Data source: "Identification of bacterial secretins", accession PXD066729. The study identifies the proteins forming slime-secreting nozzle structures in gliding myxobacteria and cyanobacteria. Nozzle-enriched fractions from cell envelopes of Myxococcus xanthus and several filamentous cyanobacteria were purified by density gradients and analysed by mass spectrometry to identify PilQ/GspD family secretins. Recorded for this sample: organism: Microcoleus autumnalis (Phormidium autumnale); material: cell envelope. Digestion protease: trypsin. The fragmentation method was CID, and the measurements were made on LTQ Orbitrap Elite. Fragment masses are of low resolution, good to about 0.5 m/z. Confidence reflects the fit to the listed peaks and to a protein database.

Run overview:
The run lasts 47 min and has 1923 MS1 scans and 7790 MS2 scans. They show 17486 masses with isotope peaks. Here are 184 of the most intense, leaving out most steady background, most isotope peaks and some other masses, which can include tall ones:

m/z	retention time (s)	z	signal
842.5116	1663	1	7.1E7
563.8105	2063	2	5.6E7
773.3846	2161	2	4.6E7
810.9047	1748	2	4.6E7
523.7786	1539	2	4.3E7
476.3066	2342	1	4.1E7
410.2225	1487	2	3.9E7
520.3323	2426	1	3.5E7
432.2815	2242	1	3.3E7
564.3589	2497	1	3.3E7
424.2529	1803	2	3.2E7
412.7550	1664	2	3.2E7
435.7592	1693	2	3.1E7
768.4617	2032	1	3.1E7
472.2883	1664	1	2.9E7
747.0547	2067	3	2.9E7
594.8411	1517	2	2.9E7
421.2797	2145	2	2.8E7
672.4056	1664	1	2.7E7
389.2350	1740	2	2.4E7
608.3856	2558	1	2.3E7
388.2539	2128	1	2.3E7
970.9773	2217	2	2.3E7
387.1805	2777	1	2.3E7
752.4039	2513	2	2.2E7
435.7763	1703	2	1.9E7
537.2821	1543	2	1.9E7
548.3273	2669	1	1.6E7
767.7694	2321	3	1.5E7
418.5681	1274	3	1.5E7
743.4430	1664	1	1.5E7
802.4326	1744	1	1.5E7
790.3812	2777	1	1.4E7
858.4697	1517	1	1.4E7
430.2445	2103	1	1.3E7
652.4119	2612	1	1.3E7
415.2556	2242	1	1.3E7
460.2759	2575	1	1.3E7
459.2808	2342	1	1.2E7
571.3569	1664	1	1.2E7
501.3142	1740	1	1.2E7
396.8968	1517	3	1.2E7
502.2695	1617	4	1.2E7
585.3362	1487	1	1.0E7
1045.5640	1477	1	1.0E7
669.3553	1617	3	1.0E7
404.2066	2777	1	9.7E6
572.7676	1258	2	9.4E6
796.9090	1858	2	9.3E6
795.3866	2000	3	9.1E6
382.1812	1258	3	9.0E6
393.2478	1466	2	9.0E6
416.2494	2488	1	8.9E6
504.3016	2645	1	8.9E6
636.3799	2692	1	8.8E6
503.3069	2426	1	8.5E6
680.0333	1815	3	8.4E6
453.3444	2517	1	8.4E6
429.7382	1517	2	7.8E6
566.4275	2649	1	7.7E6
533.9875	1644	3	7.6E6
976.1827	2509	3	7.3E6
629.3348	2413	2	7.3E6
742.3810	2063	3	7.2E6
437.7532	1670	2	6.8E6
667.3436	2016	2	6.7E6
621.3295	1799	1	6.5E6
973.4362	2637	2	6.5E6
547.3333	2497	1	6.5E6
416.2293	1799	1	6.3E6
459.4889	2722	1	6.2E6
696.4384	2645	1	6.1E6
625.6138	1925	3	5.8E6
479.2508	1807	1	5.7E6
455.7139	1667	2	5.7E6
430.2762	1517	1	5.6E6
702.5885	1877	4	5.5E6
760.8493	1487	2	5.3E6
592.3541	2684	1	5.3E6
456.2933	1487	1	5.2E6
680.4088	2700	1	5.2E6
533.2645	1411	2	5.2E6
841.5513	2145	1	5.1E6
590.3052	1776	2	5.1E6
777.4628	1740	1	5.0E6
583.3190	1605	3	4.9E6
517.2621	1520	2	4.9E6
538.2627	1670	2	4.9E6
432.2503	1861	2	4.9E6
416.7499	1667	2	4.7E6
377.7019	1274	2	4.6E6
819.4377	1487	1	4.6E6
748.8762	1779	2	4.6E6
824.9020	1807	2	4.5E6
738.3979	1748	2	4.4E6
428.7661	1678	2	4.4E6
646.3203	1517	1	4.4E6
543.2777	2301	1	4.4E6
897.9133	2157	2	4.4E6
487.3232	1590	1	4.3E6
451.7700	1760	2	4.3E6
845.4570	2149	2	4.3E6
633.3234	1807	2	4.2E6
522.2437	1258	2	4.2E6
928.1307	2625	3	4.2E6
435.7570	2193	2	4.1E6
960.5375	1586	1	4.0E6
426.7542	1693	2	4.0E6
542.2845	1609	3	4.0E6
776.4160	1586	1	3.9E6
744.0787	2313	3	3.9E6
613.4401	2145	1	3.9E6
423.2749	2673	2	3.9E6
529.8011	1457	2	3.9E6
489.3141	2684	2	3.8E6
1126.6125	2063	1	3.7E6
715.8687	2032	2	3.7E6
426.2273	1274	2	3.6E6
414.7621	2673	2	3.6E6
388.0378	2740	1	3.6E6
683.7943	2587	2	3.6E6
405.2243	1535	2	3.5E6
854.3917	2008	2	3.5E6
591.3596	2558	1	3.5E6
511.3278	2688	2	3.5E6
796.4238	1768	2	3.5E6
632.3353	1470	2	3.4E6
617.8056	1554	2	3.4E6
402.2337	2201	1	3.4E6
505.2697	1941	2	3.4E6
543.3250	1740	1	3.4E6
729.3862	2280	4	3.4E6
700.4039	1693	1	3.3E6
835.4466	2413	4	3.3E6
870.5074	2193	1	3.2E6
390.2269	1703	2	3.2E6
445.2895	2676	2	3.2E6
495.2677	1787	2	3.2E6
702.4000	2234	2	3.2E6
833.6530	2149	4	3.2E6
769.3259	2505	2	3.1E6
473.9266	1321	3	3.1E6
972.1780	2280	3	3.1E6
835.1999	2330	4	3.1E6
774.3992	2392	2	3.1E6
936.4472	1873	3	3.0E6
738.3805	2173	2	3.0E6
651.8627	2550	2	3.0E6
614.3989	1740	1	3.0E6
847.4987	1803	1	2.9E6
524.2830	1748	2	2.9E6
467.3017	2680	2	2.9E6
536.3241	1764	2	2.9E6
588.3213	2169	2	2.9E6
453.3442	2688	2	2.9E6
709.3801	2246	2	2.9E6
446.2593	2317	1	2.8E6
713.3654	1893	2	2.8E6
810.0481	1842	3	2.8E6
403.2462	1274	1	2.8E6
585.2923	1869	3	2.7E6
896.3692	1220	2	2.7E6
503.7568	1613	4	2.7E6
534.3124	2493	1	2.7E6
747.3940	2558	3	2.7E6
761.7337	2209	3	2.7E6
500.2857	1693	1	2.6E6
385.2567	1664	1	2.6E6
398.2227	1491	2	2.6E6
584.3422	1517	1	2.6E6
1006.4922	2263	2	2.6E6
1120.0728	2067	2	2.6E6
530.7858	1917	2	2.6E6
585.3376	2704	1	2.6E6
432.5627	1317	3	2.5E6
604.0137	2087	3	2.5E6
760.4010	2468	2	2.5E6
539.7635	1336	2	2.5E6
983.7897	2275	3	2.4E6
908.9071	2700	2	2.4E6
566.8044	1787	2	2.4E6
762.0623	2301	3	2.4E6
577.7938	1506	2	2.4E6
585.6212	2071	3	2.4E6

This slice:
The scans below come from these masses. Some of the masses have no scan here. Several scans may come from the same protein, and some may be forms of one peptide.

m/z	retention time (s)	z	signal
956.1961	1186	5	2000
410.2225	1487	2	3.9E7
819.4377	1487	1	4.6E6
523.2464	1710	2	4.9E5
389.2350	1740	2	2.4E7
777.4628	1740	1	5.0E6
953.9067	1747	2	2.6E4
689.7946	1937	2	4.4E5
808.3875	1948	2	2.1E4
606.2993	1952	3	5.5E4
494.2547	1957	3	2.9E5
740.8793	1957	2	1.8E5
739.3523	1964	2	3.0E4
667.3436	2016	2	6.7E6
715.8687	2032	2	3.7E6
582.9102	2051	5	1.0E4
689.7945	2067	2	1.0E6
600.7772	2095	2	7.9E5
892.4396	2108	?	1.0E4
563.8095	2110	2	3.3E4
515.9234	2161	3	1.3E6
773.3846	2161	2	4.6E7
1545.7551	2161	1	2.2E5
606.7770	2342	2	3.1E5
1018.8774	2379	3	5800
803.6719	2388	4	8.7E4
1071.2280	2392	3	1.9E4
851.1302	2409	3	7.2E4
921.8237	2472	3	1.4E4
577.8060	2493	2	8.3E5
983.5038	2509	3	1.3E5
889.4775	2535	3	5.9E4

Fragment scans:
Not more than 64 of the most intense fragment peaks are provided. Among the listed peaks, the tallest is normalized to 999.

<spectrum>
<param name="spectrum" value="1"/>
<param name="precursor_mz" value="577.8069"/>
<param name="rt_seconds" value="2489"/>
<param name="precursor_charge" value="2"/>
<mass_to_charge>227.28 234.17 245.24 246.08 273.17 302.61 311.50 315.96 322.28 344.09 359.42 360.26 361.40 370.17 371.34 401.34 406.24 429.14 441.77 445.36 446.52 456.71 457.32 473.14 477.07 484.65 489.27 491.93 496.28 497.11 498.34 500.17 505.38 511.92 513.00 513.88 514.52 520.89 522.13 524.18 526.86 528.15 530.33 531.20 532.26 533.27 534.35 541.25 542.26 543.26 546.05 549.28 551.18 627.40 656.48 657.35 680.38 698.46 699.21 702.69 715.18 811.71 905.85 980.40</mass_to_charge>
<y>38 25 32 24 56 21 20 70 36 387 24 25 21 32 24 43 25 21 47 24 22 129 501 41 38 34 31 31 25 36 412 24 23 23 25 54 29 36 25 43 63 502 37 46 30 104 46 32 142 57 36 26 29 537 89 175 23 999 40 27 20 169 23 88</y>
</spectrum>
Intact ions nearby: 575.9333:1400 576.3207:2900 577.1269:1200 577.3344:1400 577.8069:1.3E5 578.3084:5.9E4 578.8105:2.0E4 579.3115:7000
Hits:
#1 [Formyl]-EDALAEPLLR, 90%
Peaks accounted for: {"698.46": "y6", "627.40": "y5", "528.15": "b5", "457.32": "b4", "498.34": "y4", "344.09": "b3", "657.35": "b6", "811.71": "y7", "980.40": "b9", "273.17": "b2", "401.34": "y3", "245.24": "a2", "680.38": "y6-H2O", "429.14": "a4"}

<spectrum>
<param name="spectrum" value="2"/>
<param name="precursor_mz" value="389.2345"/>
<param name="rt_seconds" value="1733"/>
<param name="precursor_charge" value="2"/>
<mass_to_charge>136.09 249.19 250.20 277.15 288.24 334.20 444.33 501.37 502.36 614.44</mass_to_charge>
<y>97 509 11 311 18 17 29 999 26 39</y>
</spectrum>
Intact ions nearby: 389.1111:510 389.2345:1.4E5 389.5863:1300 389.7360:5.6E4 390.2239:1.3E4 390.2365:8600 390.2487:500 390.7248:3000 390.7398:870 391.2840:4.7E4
Hits:
#1 YLGGVIR, 98%
Peaks accounted for: {"501.37": "y5", "249.19": "a2", "277.15": "b2", "614.44": "y6", "444.33": "y4", "502.36": "y5 iso1", "288.24": "y2", "334.20": "b3"}

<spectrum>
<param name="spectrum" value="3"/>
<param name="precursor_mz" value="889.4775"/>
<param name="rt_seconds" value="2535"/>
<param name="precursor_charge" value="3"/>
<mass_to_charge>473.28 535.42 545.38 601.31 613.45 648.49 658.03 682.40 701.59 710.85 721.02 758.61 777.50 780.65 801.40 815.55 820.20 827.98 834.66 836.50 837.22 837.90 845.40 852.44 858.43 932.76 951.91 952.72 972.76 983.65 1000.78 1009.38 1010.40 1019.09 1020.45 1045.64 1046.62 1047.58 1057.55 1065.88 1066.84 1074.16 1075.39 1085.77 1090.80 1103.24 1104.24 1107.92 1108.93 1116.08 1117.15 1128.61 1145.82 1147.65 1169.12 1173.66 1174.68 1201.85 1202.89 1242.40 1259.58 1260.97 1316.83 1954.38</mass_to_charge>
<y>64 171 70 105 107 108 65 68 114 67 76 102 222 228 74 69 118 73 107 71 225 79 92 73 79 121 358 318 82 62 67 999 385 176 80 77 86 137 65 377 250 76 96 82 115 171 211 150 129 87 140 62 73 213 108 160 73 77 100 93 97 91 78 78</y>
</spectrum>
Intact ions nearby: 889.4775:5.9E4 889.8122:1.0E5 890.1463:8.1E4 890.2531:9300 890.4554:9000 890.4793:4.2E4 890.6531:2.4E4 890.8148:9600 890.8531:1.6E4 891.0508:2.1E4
Hits:
#1 DVPHAPLAPDEGQLVVVVEAGLSPEK, 45%
#2 something unlisted, 55%
Peaks accounted for: {"1147.65": "b23^2+", "1104.24": "b22^2+", "1019.09": "b20^2+", "1047.58": "b21^2+", "820.20": "b16^2+", "701.59": "y7", "1169.12": "y23-H2O^2+", "1260.97": "b25^2+", "721.02": "b14^2+", "1074.16": "y21^2+", "801.40": "b8", "983.65": "b19^2+"}

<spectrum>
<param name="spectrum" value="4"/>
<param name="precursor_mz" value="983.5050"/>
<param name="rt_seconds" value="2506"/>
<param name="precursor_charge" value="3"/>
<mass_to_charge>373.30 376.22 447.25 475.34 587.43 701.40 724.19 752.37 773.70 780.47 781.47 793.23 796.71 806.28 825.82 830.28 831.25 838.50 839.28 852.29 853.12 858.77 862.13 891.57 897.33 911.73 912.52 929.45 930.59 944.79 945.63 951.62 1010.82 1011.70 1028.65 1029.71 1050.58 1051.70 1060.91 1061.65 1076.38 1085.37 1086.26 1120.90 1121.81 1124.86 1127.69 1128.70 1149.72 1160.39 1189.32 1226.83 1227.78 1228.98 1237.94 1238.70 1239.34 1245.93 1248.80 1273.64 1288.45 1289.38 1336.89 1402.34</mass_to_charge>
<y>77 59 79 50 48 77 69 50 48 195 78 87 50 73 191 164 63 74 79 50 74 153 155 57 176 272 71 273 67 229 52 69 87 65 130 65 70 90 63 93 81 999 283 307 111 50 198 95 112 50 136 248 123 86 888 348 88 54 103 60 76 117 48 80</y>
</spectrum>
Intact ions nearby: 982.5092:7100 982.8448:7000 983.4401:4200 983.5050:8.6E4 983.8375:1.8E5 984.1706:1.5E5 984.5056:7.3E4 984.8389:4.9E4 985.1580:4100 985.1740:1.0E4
Hits: no reliable match

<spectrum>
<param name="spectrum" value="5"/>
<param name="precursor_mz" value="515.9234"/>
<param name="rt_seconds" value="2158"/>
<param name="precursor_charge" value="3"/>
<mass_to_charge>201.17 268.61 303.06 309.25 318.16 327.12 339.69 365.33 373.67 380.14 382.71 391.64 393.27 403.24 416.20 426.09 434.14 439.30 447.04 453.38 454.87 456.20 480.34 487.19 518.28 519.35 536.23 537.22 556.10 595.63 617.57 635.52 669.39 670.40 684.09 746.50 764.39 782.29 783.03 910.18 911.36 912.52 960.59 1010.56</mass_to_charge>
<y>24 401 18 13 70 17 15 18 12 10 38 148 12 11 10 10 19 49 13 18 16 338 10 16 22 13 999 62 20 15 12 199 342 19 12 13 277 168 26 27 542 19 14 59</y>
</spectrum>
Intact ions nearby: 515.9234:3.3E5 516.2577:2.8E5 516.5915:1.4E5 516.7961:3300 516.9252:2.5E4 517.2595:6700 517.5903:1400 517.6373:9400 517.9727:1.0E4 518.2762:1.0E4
Hits:
#1 DPGGGGDLIEVPTYR, 99%
Peaks accounted for: {"536.23": "y4", "911.36": "b10", "268.61": "y4^2+", "669.39": "b8", "456.20": "b10^2+", "764.39": "y6", "635.52": "y5", "782.29": "b9", "391.64": "b9^2+", "318.16": "y5^2+", "537.22": "y4 iso1", "1010.56": "b11", "518.28": "y4-H2O", "556.10": "b7", "912.52": "b10 iso1", "670.40": "b8 iso1"}

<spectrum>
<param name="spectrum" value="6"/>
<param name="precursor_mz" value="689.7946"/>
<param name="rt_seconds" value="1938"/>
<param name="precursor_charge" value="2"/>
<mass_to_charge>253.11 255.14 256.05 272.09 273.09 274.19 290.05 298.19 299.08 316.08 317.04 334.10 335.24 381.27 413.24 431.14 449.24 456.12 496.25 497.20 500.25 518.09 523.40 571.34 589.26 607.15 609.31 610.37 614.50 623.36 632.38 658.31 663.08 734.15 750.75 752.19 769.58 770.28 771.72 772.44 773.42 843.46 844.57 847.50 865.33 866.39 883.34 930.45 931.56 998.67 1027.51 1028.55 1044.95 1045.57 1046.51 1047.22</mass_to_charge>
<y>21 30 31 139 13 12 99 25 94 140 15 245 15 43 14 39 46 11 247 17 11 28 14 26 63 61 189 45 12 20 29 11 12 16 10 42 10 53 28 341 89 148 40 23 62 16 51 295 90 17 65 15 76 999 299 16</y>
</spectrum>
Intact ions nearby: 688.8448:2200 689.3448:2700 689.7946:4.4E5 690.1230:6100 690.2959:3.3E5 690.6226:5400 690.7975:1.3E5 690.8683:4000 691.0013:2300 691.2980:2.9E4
Hits:
#1 DW[Dioxidation]DSAYIDYAK, 90%
Peaks accounted for: {"1045.57": "y9", "772.44": "y6", "1046.51": "y9 iso1", "930.45": "y8", "496.25": "y4", "334.10": "b2", "609.31": "y5", "843.46": "y7", "316.08": "b2-H2O", "931.56": "y8 iso1", "773.42": "y6 iso1", "1027.51": "y9-H2O", "589.26": "b5-H2O", "865.33": "b7-H2O", "607.15": "b5", "770.28": "b6", "883.34": "b7", "449.24": "b3", "610.37": "y5 iso1", "381.27": "y3", "752.19": "b6-H2O", "844.57": "y7 iso1", "431.14": "b3-H2O", "632.38": "y10^2+", "518.09": "b4-H2O", "497.20": "y4 iso1", "866.39": "b7-H2O iso1"}

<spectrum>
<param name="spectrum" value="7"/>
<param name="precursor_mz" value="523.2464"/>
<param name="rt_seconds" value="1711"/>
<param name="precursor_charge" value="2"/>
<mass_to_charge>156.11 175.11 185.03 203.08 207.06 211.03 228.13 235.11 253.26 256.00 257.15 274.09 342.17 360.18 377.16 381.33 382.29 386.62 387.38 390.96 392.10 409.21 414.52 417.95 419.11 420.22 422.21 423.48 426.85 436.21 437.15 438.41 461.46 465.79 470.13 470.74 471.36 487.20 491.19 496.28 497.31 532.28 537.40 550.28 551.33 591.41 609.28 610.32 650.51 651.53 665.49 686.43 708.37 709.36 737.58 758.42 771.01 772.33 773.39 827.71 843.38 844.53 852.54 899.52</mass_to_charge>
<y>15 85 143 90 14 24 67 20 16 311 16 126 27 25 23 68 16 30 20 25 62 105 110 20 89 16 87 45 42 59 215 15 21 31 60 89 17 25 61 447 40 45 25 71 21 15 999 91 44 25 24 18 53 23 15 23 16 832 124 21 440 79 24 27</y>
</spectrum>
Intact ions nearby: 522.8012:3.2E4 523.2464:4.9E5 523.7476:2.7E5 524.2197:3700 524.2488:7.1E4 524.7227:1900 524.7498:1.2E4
Against scan 6, this peptide measures about 333.10 Da lighter. Recurring here: scan 6's y3, y4, y5, y6 and y7. Moved by the same mass, divided by the ion's charge: scan 6's b5 to 274.09 (b3 here), b6 to 437.15 (b4 here), b7 to 550.28 (b5 here), y10^2+ to 465.79 (y8^2+ here).
Hits:
#1 DSAYIDYAK, 99%
Peaks accounted for: {"609.28": "y5", "772.33": "y6", "496.28": "y4", "843.38": "y7", "256.00": "b3-H2O", "437.15": "b4", "185.03": "b2-H2O", "274.09": "b3", "773.39": "y6 iso1", "409.21": "a4", "610.32": "y5 iso1", "203.08": "b2", "419.11": "b4-H2O", "422.21": "y7^2+", "175.11": "a2", "844.53": "y7 iso1", "550.28": "b5", "381.33": "y3", "532.28": "b5-H2O", "497.31": "y4 iso1", "465.79": "y8^2+", "551.33": "b5 iso1", "420.22": "b4-H2O iso1", "382.29": "y3 iso1"}

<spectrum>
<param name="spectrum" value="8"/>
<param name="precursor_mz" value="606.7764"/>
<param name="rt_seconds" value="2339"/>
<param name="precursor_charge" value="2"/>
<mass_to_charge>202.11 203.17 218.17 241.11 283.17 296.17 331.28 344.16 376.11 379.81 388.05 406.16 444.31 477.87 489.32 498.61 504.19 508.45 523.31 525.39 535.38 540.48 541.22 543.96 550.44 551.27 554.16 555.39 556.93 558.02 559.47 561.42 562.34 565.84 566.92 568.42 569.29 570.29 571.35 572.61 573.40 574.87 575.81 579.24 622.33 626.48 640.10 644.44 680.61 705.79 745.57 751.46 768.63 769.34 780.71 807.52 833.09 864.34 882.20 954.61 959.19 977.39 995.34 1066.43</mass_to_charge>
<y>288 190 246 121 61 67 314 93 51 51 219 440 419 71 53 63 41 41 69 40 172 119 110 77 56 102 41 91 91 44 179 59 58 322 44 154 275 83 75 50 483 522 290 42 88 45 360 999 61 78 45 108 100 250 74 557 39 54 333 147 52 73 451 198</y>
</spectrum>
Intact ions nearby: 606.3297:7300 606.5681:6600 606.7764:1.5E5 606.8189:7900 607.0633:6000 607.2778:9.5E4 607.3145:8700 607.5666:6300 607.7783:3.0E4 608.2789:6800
Hits:
#1 [Formyl]-DDM[Oxidation]YAELLAK, 90%
Peaks accounted for: {"644.44": "y6", "807.52": "y7", "573.40": "y5", "995.34": "b8", "406.16": "b3", "444.31": "y4", "640.10": "b5", "331.28": "y3", "569.29": "b4", "769.34": "b6", "218.17": "y2", "388.05": "b3-H2O", "1066.43": "b9", "535.38": "y9^2+", "954.61": "y8", "241.11": "b2-H2O", "541.22": "a4", "551.27": "b4-H2O", "555.39": "y5-H2O", "570.29": "b4 iso1", "977.39": "b8-H2O", "477.87": "y8^2+", "864.34": "b7-H2O", "626.48": "y6-H2O"}

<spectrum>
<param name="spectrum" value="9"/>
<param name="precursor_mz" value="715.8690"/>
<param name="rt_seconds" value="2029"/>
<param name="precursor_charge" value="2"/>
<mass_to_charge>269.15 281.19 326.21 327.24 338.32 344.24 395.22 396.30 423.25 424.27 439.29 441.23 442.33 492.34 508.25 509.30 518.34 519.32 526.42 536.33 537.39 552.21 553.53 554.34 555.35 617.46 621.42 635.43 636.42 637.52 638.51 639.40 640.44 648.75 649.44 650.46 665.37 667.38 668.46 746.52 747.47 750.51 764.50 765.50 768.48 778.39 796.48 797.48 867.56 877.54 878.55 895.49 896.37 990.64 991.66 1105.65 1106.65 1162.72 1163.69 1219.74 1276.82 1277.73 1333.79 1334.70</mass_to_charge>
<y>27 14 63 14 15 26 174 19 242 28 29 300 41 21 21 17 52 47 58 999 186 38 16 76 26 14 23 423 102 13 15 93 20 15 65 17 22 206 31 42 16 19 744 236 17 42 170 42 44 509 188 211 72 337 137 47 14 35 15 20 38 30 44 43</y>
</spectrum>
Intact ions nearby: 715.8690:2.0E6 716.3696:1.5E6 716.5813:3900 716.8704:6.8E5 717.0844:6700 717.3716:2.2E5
Relative to scan 5, this peptide measures about 115.02 Da lighter. Shared peaks include scan 5's y4, y5 and y6. Moved by the same mass: scan 5's b7 to 441.23 (b6 here), b8 to 554.34 (b7 here), b9 to 667.38 (b8 here), b10 to 796.48 (b9 here), b11 to 895.49 (b10 here).
Hits:
#1 PGGGGDLIEVPTYR, 99%
Peaks accounted for: {"536.33": "y4", "764.50": "y6", "877.54": "y7", "635.43": "y5", "990.64": "y8", "441.23": "b6", "423.25": "b6-H2O", "765.50": "y6 iso1", "895.49": "b10", "667.38": "b8", "878.55": "y7 iso1", "537.39": "y4 iso1", "796.48": "b9", "991.66": "y8 iso1", "636.42": "y5 iso1", "554.34": "b7", "896.37": "b10 iso1", "649.44": "b8-H2O", "326.21": "b5", "518.34": "y4-H2O", "1105.65": "y9", "1333.79": "y13", "867.56": "a10", "1334.70": "y13 iso1", "797.48": "b9 iso1", "778.39": "b9-H2O", "746.52": "y6-H2O", "442.33": "b6 iso1", "1276.82": "y12", "1162.72": "y10", "668.46": "b8 iso1", "1277.73": "y12 iso1", "439.29": "y3", "424.27": "b6-H2O iso1", "269.15": "b4", "555.35": "b7 iso1", "650.46": "b8-H2O iso1", "338.32": "y2", "1163.69": "y10 iso1", "1106.65": "y9 iso1"}

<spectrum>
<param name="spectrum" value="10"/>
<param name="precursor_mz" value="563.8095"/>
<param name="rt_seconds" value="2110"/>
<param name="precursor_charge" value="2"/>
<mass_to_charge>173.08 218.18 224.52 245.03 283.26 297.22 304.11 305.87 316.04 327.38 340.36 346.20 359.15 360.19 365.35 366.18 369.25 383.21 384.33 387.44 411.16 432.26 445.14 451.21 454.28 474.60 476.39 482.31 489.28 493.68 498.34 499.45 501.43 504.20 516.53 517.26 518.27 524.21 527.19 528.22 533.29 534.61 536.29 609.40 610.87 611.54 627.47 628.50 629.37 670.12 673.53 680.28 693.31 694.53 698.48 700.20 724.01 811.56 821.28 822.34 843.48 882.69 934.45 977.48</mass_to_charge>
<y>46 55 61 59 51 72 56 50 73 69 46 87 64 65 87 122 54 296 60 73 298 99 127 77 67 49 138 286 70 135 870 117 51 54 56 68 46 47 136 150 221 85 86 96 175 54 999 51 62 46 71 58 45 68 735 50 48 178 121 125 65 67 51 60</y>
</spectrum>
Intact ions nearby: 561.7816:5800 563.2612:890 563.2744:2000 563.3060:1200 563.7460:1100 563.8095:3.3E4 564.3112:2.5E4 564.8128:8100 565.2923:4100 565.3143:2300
Compared with scan 1, the neutral mass is about 27.99 Da lighter. The peaks in common include scan 1's y4, y5, y6 and y7. Moved by the same mass: that scan's b2 to 245.03, b3 to 316.04, b6 to 629.37.
Hits:
#1 EDALAEPLLR, 99%
Peaks accounted for: {"627.47": "y5", "498.34": "y4", "698.48": "y6", "411.16": "b4-H2O", "383.21": "y3-H2O", "482.31": "b5-H2O", "811.56": "y7", "499.45": "y4 iso1", "609.40": "y5-H2O", "316.04": "b3", "882.69": "y8", "629.37": "b6", "245.03": "b2", "934.45": "b9-H2O", "628.50": "y5 iso1"}

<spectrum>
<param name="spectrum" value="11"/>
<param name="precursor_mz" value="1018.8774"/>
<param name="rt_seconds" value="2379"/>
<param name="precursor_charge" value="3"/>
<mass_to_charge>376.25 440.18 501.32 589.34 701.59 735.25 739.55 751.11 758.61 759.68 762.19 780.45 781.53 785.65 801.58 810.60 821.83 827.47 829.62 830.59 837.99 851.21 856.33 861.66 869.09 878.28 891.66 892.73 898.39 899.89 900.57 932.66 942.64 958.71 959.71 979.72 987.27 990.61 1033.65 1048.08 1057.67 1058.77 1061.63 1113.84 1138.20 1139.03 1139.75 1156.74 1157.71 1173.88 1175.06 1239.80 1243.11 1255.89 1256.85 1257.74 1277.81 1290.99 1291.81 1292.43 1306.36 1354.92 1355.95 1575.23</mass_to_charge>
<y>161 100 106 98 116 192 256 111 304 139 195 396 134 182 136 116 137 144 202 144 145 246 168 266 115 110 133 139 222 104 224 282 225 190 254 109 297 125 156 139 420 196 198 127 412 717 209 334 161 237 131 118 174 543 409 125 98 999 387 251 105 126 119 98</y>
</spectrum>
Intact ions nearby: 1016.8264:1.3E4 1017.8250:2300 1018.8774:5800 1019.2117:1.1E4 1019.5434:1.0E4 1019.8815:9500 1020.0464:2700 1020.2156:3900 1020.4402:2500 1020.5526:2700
Hits:
#1 YPDVPHAPLAPDEGQLVVVVEAGLSPEKQ, 90%
Peaks accounted for: {"1290.99": "y25^2+", "1255.89": "y12", "1057.67": "y10", "1138.20": "y22^2+", "1256.85": "y12 iso1", "780.45": "b7", "1156.74": "y11", "758.61": "y7", "851.21": "b16^2+", "1173.88": "y23^2+", "900.57": "b17^2+", "829.62": "y8", "1061.63": "b10", "1058.77": "y10 iso1", "785.65": "b15-H2O^2+", "376.25": "b3", "1157.71": "y11 iso1", "759.68": "y7 iso1", "781.53": "b7 iso1", "891.66": "y17^2+ or b17-H2O^2+", "1113.84": "b21^2+", "1354.92": "y13", "990.61": "b9", "1355.95": "y13 iso1", "701.59": "y6", "501.32": "y4", "1277.81": "b25^2+"}

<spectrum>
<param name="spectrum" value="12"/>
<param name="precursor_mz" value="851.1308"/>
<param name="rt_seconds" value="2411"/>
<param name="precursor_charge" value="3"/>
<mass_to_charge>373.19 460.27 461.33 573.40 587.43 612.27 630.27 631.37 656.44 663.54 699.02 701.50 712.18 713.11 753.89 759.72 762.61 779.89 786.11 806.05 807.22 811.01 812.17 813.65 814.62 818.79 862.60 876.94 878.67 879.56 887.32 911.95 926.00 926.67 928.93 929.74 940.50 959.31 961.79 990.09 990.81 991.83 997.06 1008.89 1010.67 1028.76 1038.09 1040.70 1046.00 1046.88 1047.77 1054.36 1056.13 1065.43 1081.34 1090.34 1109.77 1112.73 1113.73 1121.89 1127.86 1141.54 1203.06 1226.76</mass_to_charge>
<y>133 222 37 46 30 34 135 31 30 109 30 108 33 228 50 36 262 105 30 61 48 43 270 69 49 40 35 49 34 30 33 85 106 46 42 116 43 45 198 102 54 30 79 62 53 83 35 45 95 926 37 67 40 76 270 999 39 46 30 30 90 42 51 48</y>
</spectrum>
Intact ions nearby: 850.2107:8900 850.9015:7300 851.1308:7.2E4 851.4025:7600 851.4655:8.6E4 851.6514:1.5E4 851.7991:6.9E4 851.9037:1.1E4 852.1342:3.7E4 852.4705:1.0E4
Hits:
#1 VPHAPLAPDEGQLVVVVEAGLSPEK, 90%
Peaks accounted for: {"1090.34": "b22^2+", "1046.88": "b21^2+", "812.17": "b16^2+", "1081.34": "b22-H2O^2+", "762.61": "b15^2+", "713.11": "b14^2+", "460.27": "y4", "961.79": "b19^2+", "630.27": "y6", "373.19": "y3", "929.74": "y9", "663.54": "b13^2+", "701.50": "y7", "926.00": "b18^2+", "990.09": "b20^2+", "1127.86": "y11", "1028.76": "y10", "573.40": "y5", "461.33": "y4 iso1", "631.37": "y6 iso1"}

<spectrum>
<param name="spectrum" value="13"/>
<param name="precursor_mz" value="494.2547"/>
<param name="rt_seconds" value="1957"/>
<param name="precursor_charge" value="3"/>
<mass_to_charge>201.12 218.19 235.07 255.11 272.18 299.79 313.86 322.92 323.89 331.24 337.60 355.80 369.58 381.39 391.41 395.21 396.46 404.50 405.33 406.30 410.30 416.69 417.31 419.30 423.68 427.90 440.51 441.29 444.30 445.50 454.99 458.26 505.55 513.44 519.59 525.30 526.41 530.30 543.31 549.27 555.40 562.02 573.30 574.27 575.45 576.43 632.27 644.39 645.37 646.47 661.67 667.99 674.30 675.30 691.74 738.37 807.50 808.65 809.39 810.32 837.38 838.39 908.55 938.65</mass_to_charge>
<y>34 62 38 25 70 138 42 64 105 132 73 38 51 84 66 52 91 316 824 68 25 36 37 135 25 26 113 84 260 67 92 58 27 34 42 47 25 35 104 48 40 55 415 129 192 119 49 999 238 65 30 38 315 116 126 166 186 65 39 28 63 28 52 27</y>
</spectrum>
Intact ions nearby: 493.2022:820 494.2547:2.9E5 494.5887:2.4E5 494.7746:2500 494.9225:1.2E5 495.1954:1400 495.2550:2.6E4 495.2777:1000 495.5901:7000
Relative to scan 8, the neutral mass is about 268.20 Da heavier. Shared peaks include scan 8's y2, y3, y4, y5, y6 and y7. Shifted by that mass: that scan's b3 to 674.30 (b6 here), b4 to 837.38 (b7 here), b5 to 908.55 (b8 here).
Hits:
#1 VGRDDMYAELLAK, 99%
Peaks accounted for: {"644.39": "y6", "573.30": "y5", "404.50": "y7^2+", "674.30": "b6", "444.30": "y4", "645.37": "y6 iso1", "807.50": "y7", "419.30": "b7^2+", "331.24": "y3", "574.27": "y5 iso1", "691.74": "y12^2+", "675.30": "b6 iso1", "543.31": "b5", "454.99": "b8^2+", "272.18": "b5^2+", "445.50": "y4 iso1", "808.65": "y7 iso1", "837.38": "b7", "218.19": "y2", "908.55": "b8", "632.27": "b11^2+", "525.30": "b5-H2O", "555.40": "y5-H2O", "667.99": "b12^2+", "201.12": "y2-NH3", "838.39": "b7 iso1", "938.65": "y8"}

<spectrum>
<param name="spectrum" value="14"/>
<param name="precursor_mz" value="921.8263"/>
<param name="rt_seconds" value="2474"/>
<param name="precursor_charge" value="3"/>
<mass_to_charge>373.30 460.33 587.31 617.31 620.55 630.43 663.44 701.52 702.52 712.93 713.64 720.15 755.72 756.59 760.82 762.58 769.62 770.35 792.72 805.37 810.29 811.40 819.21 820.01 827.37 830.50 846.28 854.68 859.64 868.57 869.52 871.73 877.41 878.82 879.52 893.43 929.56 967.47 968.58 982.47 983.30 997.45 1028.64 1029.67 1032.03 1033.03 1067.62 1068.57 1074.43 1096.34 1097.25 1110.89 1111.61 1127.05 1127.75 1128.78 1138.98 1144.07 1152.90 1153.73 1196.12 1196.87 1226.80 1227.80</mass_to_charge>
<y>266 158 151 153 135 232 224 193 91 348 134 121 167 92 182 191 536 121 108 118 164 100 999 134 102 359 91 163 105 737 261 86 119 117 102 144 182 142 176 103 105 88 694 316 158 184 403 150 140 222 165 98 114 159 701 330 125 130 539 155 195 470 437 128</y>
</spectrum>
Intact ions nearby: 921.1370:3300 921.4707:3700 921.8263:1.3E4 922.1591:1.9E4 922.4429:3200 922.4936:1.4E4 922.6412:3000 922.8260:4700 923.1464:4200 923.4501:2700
Compared with scan 12, this peptide measures about 212.09 Da heavier. The peaks in common include that scan's y3, y4, y6, y7, y9, y10 and y11. Shifted by that mass, divided by the ion's charge: scan 12's b13^2+ to 769.62 (b15^2+ here), b14^2+ to 819.21 (b16^2+ here), b15^2+ to 868.57 (b17^2+ here), b18^2+ to 1032.03 (b20^2+ here), b19^2+ to 1067.62 (b21^2+ here).
Hits:
#1 PDVPHAPLAPDEGQLVVVVEAGLSPEK, 99%
Peaks accounted for: {"819.21": "b16^2+", "868.57": "b17^2+", "1127.75": "y11", "1028.64": "y10", "1152.90": "b23^2+", "769.62": "b15^2+", "1226.80": "y12", "1067.62": "b21^2+", "830.50": "y8", "712.93": "b14^2+", "1128.78": "y11 iso1", "1029.67": "y10 iso1", "373.30": "y3", "630.43": "y6", "1096.34": "b22^2+", "1196.12": "b24^2+", "701.52": "y7", "929.56": "y9", "460.33": "y4", "1032.03": "b20^2+", "617.31": "b6", "1074.43": "y21^2+", "620.55": "b12^2+", "1227.80": "y12 iso1", "859.64": "b17-H2O^2+", "702.52": "y7 iso1"}

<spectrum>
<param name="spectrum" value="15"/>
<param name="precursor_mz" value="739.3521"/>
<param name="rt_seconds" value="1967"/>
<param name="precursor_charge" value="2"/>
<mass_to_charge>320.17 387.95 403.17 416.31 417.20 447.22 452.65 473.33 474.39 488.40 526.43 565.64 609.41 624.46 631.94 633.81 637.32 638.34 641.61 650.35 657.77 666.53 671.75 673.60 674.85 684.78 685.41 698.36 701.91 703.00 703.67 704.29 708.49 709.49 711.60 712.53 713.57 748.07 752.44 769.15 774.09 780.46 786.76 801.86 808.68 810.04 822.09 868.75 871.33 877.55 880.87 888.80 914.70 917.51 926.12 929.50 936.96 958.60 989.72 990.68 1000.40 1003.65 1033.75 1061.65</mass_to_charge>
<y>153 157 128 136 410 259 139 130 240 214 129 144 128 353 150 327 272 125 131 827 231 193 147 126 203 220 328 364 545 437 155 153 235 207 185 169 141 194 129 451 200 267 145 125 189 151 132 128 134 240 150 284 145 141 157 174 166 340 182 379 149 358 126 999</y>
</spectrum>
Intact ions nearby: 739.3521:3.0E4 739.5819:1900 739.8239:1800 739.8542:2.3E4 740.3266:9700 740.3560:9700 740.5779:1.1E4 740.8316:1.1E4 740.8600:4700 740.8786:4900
Relative to scan 11, this peptide measures about 1576.92 Da lighter. Recurring here: scan 11's b7, b9 and b10.
Hits:
#1 YPDVPHAPLAPDEG, 99%
Peaks accounted for: {"1061.65": "b10", "701.91": "b13^2+", "769.15": "y8", "417.20": "y4", "990.68": "b9", "698.36": "y7", "1003.65": "y10", "780.46": "b7", "877.55": "b8", "488.40": "y5", "320.17": "y3", "609.41": "y12^2+"}

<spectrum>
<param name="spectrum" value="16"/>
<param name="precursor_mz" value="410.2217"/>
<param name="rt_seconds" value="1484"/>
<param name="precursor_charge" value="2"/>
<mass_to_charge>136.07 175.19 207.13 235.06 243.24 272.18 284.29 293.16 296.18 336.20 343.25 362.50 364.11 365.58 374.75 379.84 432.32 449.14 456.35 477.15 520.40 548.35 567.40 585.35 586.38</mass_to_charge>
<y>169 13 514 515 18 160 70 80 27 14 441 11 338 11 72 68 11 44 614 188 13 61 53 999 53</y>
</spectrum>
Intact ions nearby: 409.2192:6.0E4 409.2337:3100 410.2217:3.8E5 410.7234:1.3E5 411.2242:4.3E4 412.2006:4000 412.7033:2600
Hits:
#1 AYEIAPR, 99%
Peaks accounted for: {"585.35": "y5", "456.35": "y4", "235.06": "b2", "207.13": "a2", "343.25": "y3", "364.11": "b3", "477.15": "b4", "136.07": "immonium Y", "272.18": "y2", "293.16": "y5^2+", "374.75": "y6^2+", "284.29": "y5-H2O^2+", "548.35": "b5", "586.38": "y5 iso1", "567.40": "y5-H2O", "449.14": "a4", "175.19": "y1"}

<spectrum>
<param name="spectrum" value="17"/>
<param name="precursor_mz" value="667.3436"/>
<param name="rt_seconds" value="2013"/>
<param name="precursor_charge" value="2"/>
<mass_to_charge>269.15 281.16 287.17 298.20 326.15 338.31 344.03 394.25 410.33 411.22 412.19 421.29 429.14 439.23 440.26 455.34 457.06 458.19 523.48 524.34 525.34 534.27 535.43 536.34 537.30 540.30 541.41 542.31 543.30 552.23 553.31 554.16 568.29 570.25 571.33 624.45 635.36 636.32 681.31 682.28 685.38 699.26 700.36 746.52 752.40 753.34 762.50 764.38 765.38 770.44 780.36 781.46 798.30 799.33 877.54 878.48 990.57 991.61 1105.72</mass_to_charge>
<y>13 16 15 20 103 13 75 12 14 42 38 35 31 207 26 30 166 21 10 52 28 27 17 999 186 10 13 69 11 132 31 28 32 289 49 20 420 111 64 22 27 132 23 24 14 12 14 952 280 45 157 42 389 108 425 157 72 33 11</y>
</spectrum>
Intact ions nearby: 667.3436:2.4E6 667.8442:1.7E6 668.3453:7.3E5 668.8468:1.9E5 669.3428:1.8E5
Compared with scan 9, this peptide measures about 97.05 Da lighter. Shared peaks include that scan's y3, y4, y5, y6, y7 and y8. Moved by the same mass: scan 9's b6 to 344.03 (b5 here), b7 to 457.06 (b6 here), b8 to 570.25 (b7 here), b9 to 699.26 (b8 here), b10 to 798.30 (b9 here).
Hits:
#1 GGGGDLIEVPTYR, 99%
Peaks accounted for: {"536.34": "y4", "764.38": "y6", "877.54": "y7", "635.36": "y5", "798.30": "b9", "570.25": "b7", "765.38": "y6 iso1", "439.23": "y3", "537.30": "y4 iso1", "457.06": "b6", "780.36": "b9-H2O", "878.48": "y7 iso1", "699.26": "b8", "552.23": "b7-H2O", "636.32": "y5 iso1", "799.33": "b9 iso1", "326.15": "b5-H2O", "344.03": "b5", "990.57": "y8", "542.31": "a7", "681.31": "b8-H2O", "571.33": "b7 iso1", "770.44": "a9", "781.46": "b9-H2O iso1", "421.29": "y3-H2O", "991.61": "y8 iso1", "429.14": "a6", "440.26": "y3 iso1", "700.36": "b8 iso1", "682.28": "b8-H2O iso1", "458.19": "b6 iso1"}

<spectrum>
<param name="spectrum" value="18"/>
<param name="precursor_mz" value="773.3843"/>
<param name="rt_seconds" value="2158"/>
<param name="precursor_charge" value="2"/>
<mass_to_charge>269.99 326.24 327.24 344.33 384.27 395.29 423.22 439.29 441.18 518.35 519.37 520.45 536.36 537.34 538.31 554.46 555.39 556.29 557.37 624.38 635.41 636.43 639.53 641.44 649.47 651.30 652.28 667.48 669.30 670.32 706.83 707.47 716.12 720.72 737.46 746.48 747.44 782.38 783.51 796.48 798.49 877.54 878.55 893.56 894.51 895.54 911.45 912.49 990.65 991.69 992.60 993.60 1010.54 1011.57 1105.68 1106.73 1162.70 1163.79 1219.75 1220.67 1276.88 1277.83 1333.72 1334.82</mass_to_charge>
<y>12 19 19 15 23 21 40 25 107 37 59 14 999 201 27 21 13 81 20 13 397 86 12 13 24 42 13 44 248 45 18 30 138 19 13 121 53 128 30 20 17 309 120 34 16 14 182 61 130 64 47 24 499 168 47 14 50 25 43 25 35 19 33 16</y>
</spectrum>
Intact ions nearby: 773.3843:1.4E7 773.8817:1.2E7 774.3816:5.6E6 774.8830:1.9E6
Same neutral mass as scan 5, in a different charge state and at about the same time. Recurring here: that scan's b7, b8, b9, b10, b11, y4 and y5.
Hits:
#1 DPGGGGDLIEVPTYR, 99%
Peaks accounted for: {"536.36": "y4", "1010.54": "b11", "635.41": "y5", "877.54": "y7", "669.30": "b8", "537.34": "y4 iso1", "911.45": "b10", "1011.57": "b11 iso1", "716.12": "y14^2+", "990.65": "y8", "782.38": "b9", "746.48": "y6-H2O", "878.55": "y7 iso1", "441.18": "b6", "636.43": "y5 iso1", "556.29": "b7", "991.69": "y8 iso1", "912.49": "b10 iso1", "519.37": "y4-NH3", "1162.70": "y10", "1105.68": "y9", "670.32": "b8 iso1", "667.48": "y13^2+", "1219.75": "y11", "651.30": "b8-H2O", "423.22": "b6-H2O", "518.35": "y4-H2O", "893.56": "b10-H2O", "1333.72": "y13", "783.51": "b9 iso1", "1163.79": "y10 iso1", "1220.67": "y11 iso1", "439.29": "y3", "384.27": "b5", "557.37": "b7 iso1", "894.51": "b10-H2O iso1", "1334.82": "y13 iso1", "1106.73": "y9 iso1", "520.45": "y4-NH3 iso1", "652.28": "b8-H2O iso1"}

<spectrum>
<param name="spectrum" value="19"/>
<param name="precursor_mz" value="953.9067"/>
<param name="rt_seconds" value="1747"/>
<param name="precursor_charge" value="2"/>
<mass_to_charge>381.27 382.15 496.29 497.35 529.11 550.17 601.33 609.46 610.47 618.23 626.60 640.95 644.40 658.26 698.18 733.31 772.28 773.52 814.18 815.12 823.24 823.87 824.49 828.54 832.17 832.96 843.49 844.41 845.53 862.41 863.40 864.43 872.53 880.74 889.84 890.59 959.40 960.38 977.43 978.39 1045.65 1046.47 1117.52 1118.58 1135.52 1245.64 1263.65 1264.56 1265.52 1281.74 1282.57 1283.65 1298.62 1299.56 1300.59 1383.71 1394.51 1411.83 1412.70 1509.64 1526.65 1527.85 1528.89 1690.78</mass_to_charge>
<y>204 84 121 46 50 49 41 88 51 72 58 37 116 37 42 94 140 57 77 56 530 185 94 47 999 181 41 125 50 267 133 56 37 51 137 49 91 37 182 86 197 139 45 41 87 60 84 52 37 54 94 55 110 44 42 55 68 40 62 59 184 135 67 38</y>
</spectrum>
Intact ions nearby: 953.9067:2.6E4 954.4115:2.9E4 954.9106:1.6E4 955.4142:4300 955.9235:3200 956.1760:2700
Against scan 6, the neutral mass is about 528.22 Da heavier. Recurring here: that scan's y3, y4, y5, y6, y7 and y9. Moved by the same mass: that scan's b2 to 862.41 (b6 here), b3 to 977.43 (b7 here), b5 to 1135.52 (b9 here), b6 to 1298.62 (b10 here).
Hits:
#1 EDQRDW[Dioxidation]DSAYIDYAK, 90%
Peaks accounted for: {"832.17": "y13^2+", "823.24": "y13-H2O^2+", "862.41": "b6", "381.27": "y3", "1045.65": "y9", "1526.65": "b12", "977.43": "b7", "772.28": "y6", "889.84": "y14^2+", "1527.85": "b12 iso1", "863.40": "b6 iso1", "844.41": "b6-H2O", "496.29": "y4", "644.40": "b5", "1298.62": "b10", "959.40": "b7-H2O", "609.46": "y5", "1135.52": "b9", "978.39": "b7 iso1", "1263.65": "y10", "1245.64": "y10-H2O", "1509.64": "b12-NH3", "1383.71": "a11", "1264.56": "y10 iso1", "845.53": "b6-H2O iso1", "497.35": "y4 iso1", "1117.52": "b9-H2O", "1299.56": "b10 iso1", "843.49": "y7"}

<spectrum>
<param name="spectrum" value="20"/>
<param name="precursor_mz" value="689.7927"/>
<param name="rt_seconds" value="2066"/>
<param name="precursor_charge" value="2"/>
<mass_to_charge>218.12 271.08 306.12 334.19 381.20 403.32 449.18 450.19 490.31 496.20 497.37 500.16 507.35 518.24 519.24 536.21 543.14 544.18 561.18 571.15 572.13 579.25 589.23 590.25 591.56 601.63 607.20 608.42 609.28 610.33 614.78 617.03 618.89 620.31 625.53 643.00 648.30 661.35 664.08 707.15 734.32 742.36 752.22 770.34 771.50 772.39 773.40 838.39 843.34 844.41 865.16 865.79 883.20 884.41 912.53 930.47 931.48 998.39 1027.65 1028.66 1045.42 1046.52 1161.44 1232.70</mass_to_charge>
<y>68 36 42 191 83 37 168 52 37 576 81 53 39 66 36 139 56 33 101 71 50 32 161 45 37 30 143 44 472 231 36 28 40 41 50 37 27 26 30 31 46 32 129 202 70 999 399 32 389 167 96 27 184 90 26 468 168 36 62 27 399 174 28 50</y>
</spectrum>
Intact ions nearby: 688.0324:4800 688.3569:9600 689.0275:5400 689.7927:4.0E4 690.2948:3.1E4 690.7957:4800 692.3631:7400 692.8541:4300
The same precursor as scan 6, but 2 min later. Recurring here: scan 6's b6, y3, y4, y5, y6, y7, y8 and y9.
Hits:
#1 DW[Dioxidation]DSAYIDYAK, 90%
Peaks accounted for: {"772.39": "y6", "496.20": "y4", "609.28": "y5", "930.47": "y8", "773.40": "y6 iso1", "1045.42": "y9", "843.34": "y7", "610.33": "y5 iso1", "770.34": "b6", "334.19": "b2", "1046.52": "y9 iso1", "449.18": "b3", "931.48": "y8 iso1", "844.41": "y7 iso1", "589.23": "b5-H2O", "607.20": "b5", "536.21": "b4", "752.22": "b6-H2O", "381.20": "y3", "497.37": "y4 iso1", "771.50": "b6 iso1", "218.12": "y2", "518.24": "b4-H2O", "450.19": "b3 iso1", "590.25": "b5-H2O iso1", "306.12": "a2", "998.39": "b8", "742.36": "a6", "579.25": "a5", "1161.44": "b9", "912.53": "y8-H2O"}

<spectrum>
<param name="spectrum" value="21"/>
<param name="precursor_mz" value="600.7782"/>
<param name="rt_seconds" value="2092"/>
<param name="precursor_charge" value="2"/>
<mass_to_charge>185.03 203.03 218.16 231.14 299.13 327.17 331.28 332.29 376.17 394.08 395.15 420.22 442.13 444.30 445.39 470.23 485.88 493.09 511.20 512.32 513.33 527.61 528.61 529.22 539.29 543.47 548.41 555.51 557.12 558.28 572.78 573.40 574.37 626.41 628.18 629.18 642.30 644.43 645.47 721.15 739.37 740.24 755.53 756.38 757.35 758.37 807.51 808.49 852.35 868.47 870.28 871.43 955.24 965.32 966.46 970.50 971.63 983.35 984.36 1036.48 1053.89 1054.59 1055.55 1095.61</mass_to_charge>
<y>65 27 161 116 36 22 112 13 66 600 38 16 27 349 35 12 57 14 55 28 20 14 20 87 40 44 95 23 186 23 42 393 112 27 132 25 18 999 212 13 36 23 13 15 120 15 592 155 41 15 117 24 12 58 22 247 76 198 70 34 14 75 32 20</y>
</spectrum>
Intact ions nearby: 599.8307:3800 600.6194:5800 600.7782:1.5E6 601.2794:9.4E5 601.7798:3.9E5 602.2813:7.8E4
Compared with scan 13, this peptide measures about 280.20 Da lighter. Shared peaks include that scan's y2, y3, y4, y5, y6 and y7. Shifted by that mass: scan 13's b6 to 394.08 (b3 here), b7 to 557.12 (b4 here), b8 to 628.18 (b5 here).
Hits:
#1 DDM[Dioxidation]YAELLAK, 90%
Peaks accounted for: {"644.43": "y6", "394.08": "b3", "807.51": "y7", "573.40": "y5", "444.30": "y4", "970.50": "y8", "645.47": "y6 iso1", "983.35": "b8", "557.12": "b4", "218.16": "y2", "808.49": "y7 iso1", "628.18": "b5", "757.35": "b6", "870.28": "b7", "231.14": "b2", "574.37": "y5 iso1", "331.28": "y3", "529.22": "a4", "971.63": "y8 iso1", "1054.59": "b9", "984.36": "b8 iso1", "376.17": "b3-H2O", "965.32": "b8-H2O", "485.88": "y8^2+", "543.47": "y9^2+", "852.35": "b7-H2O", "539.29": "b4-H2O", "395.15": "b3 iso1", "739.37": "b6-H2O", "445.39": "y4 iso1", "1036.48": "b9-H2O", "1055.55": "b9 iso1", "626.41": "y6-H2O", "203.03": "a2", "629.18": "b5 iso1", "871.43": "b7 iso1", "558.28": "b4 iso1", "966.46": "b8-H2O iso1", "758.37": "b6 iso1"}

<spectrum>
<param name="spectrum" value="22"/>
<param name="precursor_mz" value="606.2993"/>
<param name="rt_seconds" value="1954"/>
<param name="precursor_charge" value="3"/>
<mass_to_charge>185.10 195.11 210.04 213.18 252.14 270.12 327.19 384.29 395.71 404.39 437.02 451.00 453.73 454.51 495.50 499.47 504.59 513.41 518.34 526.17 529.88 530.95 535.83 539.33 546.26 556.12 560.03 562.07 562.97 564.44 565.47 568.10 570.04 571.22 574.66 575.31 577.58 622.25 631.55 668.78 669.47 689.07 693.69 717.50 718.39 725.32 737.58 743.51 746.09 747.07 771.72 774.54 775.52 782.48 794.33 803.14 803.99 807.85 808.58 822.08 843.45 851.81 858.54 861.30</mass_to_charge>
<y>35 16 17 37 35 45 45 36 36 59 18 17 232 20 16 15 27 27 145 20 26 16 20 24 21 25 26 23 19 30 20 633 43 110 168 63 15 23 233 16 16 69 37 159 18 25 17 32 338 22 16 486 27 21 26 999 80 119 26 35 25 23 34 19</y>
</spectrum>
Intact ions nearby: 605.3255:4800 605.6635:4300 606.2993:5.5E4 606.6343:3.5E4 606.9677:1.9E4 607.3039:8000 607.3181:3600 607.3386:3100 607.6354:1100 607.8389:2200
Against scan 18, the neutral mass is about 271.12 Da heavier. Shared peaks include scan 18's b5 and b9. Shifted by that mass, divided by the ion's charge: that scan's y13^2+ to 803.14 (y15^2+ here).
Hits:
#1 DPGGGGDLIEVPTYRN[Deamidated]R, 95%
Peaks accounted for: {"803.14": "y15^2+", "568.10": "y16^3+", "774.54": "y14^2+", "746.09": "y13^2+", "631.55": "y10^2+", "453.73": "y7^2+ or y11-H2O^3+", "574.66": "y9^2+", "717.50": "y12^2+", "518.34": "y8^2+", "689.07": "y11^2+", "270.12": "b3", "327.19": "b4", "213.18": "b2", "384.29": "b5", "185.10": "a2", "822.08": "b16^2+", "252.14": "b3-H2O", "782.48": "b9"}

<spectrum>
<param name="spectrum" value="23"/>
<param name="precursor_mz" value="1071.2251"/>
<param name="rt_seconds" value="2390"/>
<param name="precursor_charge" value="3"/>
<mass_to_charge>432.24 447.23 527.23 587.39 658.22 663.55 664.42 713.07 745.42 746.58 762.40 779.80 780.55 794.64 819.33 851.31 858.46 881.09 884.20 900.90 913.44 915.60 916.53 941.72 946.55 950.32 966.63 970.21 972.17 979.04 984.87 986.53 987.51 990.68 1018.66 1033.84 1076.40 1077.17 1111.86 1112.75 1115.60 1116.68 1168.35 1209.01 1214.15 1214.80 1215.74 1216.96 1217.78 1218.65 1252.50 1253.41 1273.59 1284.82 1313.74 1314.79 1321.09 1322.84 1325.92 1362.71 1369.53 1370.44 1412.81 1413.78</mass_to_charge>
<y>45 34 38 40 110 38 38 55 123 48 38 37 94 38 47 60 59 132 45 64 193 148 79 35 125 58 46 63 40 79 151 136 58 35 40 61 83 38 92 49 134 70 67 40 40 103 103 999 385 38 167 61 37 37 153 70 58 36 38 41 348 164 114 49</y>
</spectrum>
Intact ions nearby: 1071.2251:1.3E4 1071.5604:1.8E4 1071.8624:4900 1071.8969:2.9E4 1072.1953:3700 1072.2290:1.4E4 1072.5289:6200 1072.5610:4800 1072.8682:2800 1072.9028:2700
Relative to scan 11, the neutral mass is about 157.04 Da heavier. Shifted by that mass: that scan's y4 to 658.22 (y5 here), y6 to 858.46 (y7 here), y7 to 915.60 (y8 here), y8 to 986.53 (y9 here), y10 to 1214.80 (y11 here).
Hits:
#1 YPDVPHAPLAPDEGQLVVVVEAGLSPEKQ[Deamidated]R, 95%
Peaks accounted for: {"1216.96": "y23^2+", "1369.53": "y26^2+", "913.44": "y26^3+", "1252.50": "y24^2+", "1313.74": "y12", "984.87": "y28^3+", "915.60": "y8", "986.53": "y9", "1115.60": "y10", "881.09": "y25^3+", "946.55": "y27^3+", "745.42": "y6", "1412.81": "y13", "658.22": "y5", "1214.80": "y11", "1111.86": "y21^2+", "1076.40": "y20^2+", "916.53": "y8 iso1", "1116.68": "y10 iso1", "1314.79": "y12 iso1", "1168.35": "y22^2+", "858.46": "y7", "987.51": "y9 iso1", "1413.78": "y13 iso1", "746.58": "y6 iso1", "432.24": "y3", "794.64": "b15^2+", "762.40": "b7-H2O", "1273.59": "b12", "447.23": "a4"}

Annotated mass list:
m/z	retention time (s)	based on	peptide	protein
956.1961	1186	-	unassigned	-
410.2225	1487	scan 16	AYEIAPR	Lipoprotein (Q1D0K2)
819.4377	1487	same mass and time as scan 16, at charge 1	AYEIAPR	Lipoprotein (Q1D0K2)
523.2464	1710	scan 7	DSAYIDYAK	Lipoprotein (Q1D0K2)
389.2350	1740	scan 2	YLGGVIR	Lipoprotein (Q1D0K2)
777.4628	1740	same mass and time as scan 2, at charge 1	YLGGVIR	Lipoprotein (Q1D0K2)
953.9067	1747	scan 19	EDQRDW[Dioxidation]DSAYIDYAK	Lipoprotein (Q1D0K2)
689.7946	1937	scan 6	DW[Dioxidation]DSAYIDYAK	Lipoprotein (Q1D0K2)
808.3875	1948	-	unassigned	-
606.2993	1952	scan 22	DPGGGGDLIEVPTYRN[Deamidated]R	Lipoprotein (Q1D0K2)
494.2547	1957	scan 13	VGRDDMYAELLAK	Lipoprotein (Q1D0K2)
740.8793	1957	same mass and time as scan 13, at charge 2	VGRDDMYAELLAK	Lipoprotein (Q1D0K2)
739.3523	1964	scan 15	YPDVPHAPLAPDEG	Lipoprotein (Q1D0K2)
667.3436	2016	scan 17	GGGGDLIEVPTYR	Lipoprotein (Q1D0K2)
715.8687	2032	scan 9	PGGGGDLIEVPTYR	Lipoprotein (Q1D0K2)
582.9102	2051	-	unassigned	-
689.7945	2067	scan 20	DW[Dioxidation]DSAYIDYAK	Lipoprotein (Q1D0K2)
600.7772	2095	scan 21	DDM[Dioxidation]YAELLAK	Lipoprotein (Q1D0K2)
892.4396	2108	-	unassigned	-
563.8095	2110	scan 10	EDALAEPLLR	Lipoprotein (Q1D0K2)
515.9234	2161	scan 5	DPGGGGDLIEVPTYR	Lipoprotein (Q1D0K2)
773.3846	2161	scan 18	DPGGGGDLIEVPTYR	Lipoprotein (Q1D0K2)
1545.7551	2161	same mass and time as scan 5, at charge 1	DPGGGGDLIEVPTYR	Lipoprotein (Q1D0K2)
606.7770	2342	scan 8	[Formyl]-DDM[Oxidation]YAELLAK	Lipoprotein (Q1D0K2)
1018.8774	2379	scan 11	YPDVPHAPLAPDEGQLVVVVEAGLSPEKQ	Lipoprotein (Q1D0K2)
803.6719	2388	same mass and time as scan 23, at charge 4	YPDVPHAPLAPDEGQLVVVVEAGLSPEKQ[Deamidated]R	Lipoprotein (Q1D0K2)
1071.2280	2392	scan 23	YPDVPHAPLAPDEGQLVVVVEAGLSPEKQ[Deamidated]R	Lipoprotein (Q1D0K2)
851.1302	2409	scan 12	VPHAPLAPDEGQLVVVVEAGLSPEK	Lipoprotein (Q1D0K2)
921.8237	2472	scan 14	PDVPHAPLAPDEGQLVVVVEAGLSPEK	Lipoprotein (Q1D0K2)
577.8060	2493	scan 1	[Formyl]-EDALAEPLLR	Lipoprotein (Q1D0K2)
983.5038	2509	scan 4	unassigned	-
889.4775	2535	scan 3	DVPHAPLAPDEGQLVVVVEAGLSPEK (only a guess)	Lipoprotein (Q1D0K2), if the peptide is right

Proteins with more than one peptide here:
- Scans 1, 2, 5, 6, 7, 8, 9, 10, 11, 12, 13, 14, 15, 16, 17, 18, 19, 20, 21, 22 and 23: 17 peptides of Lipoprotein (MXAN_5683, Q1D0K2, Myxococcus xanthus). These scans cover residues 180-218, 223-265 and 269-285 of its 418 residues. Scan 3 may belong here too.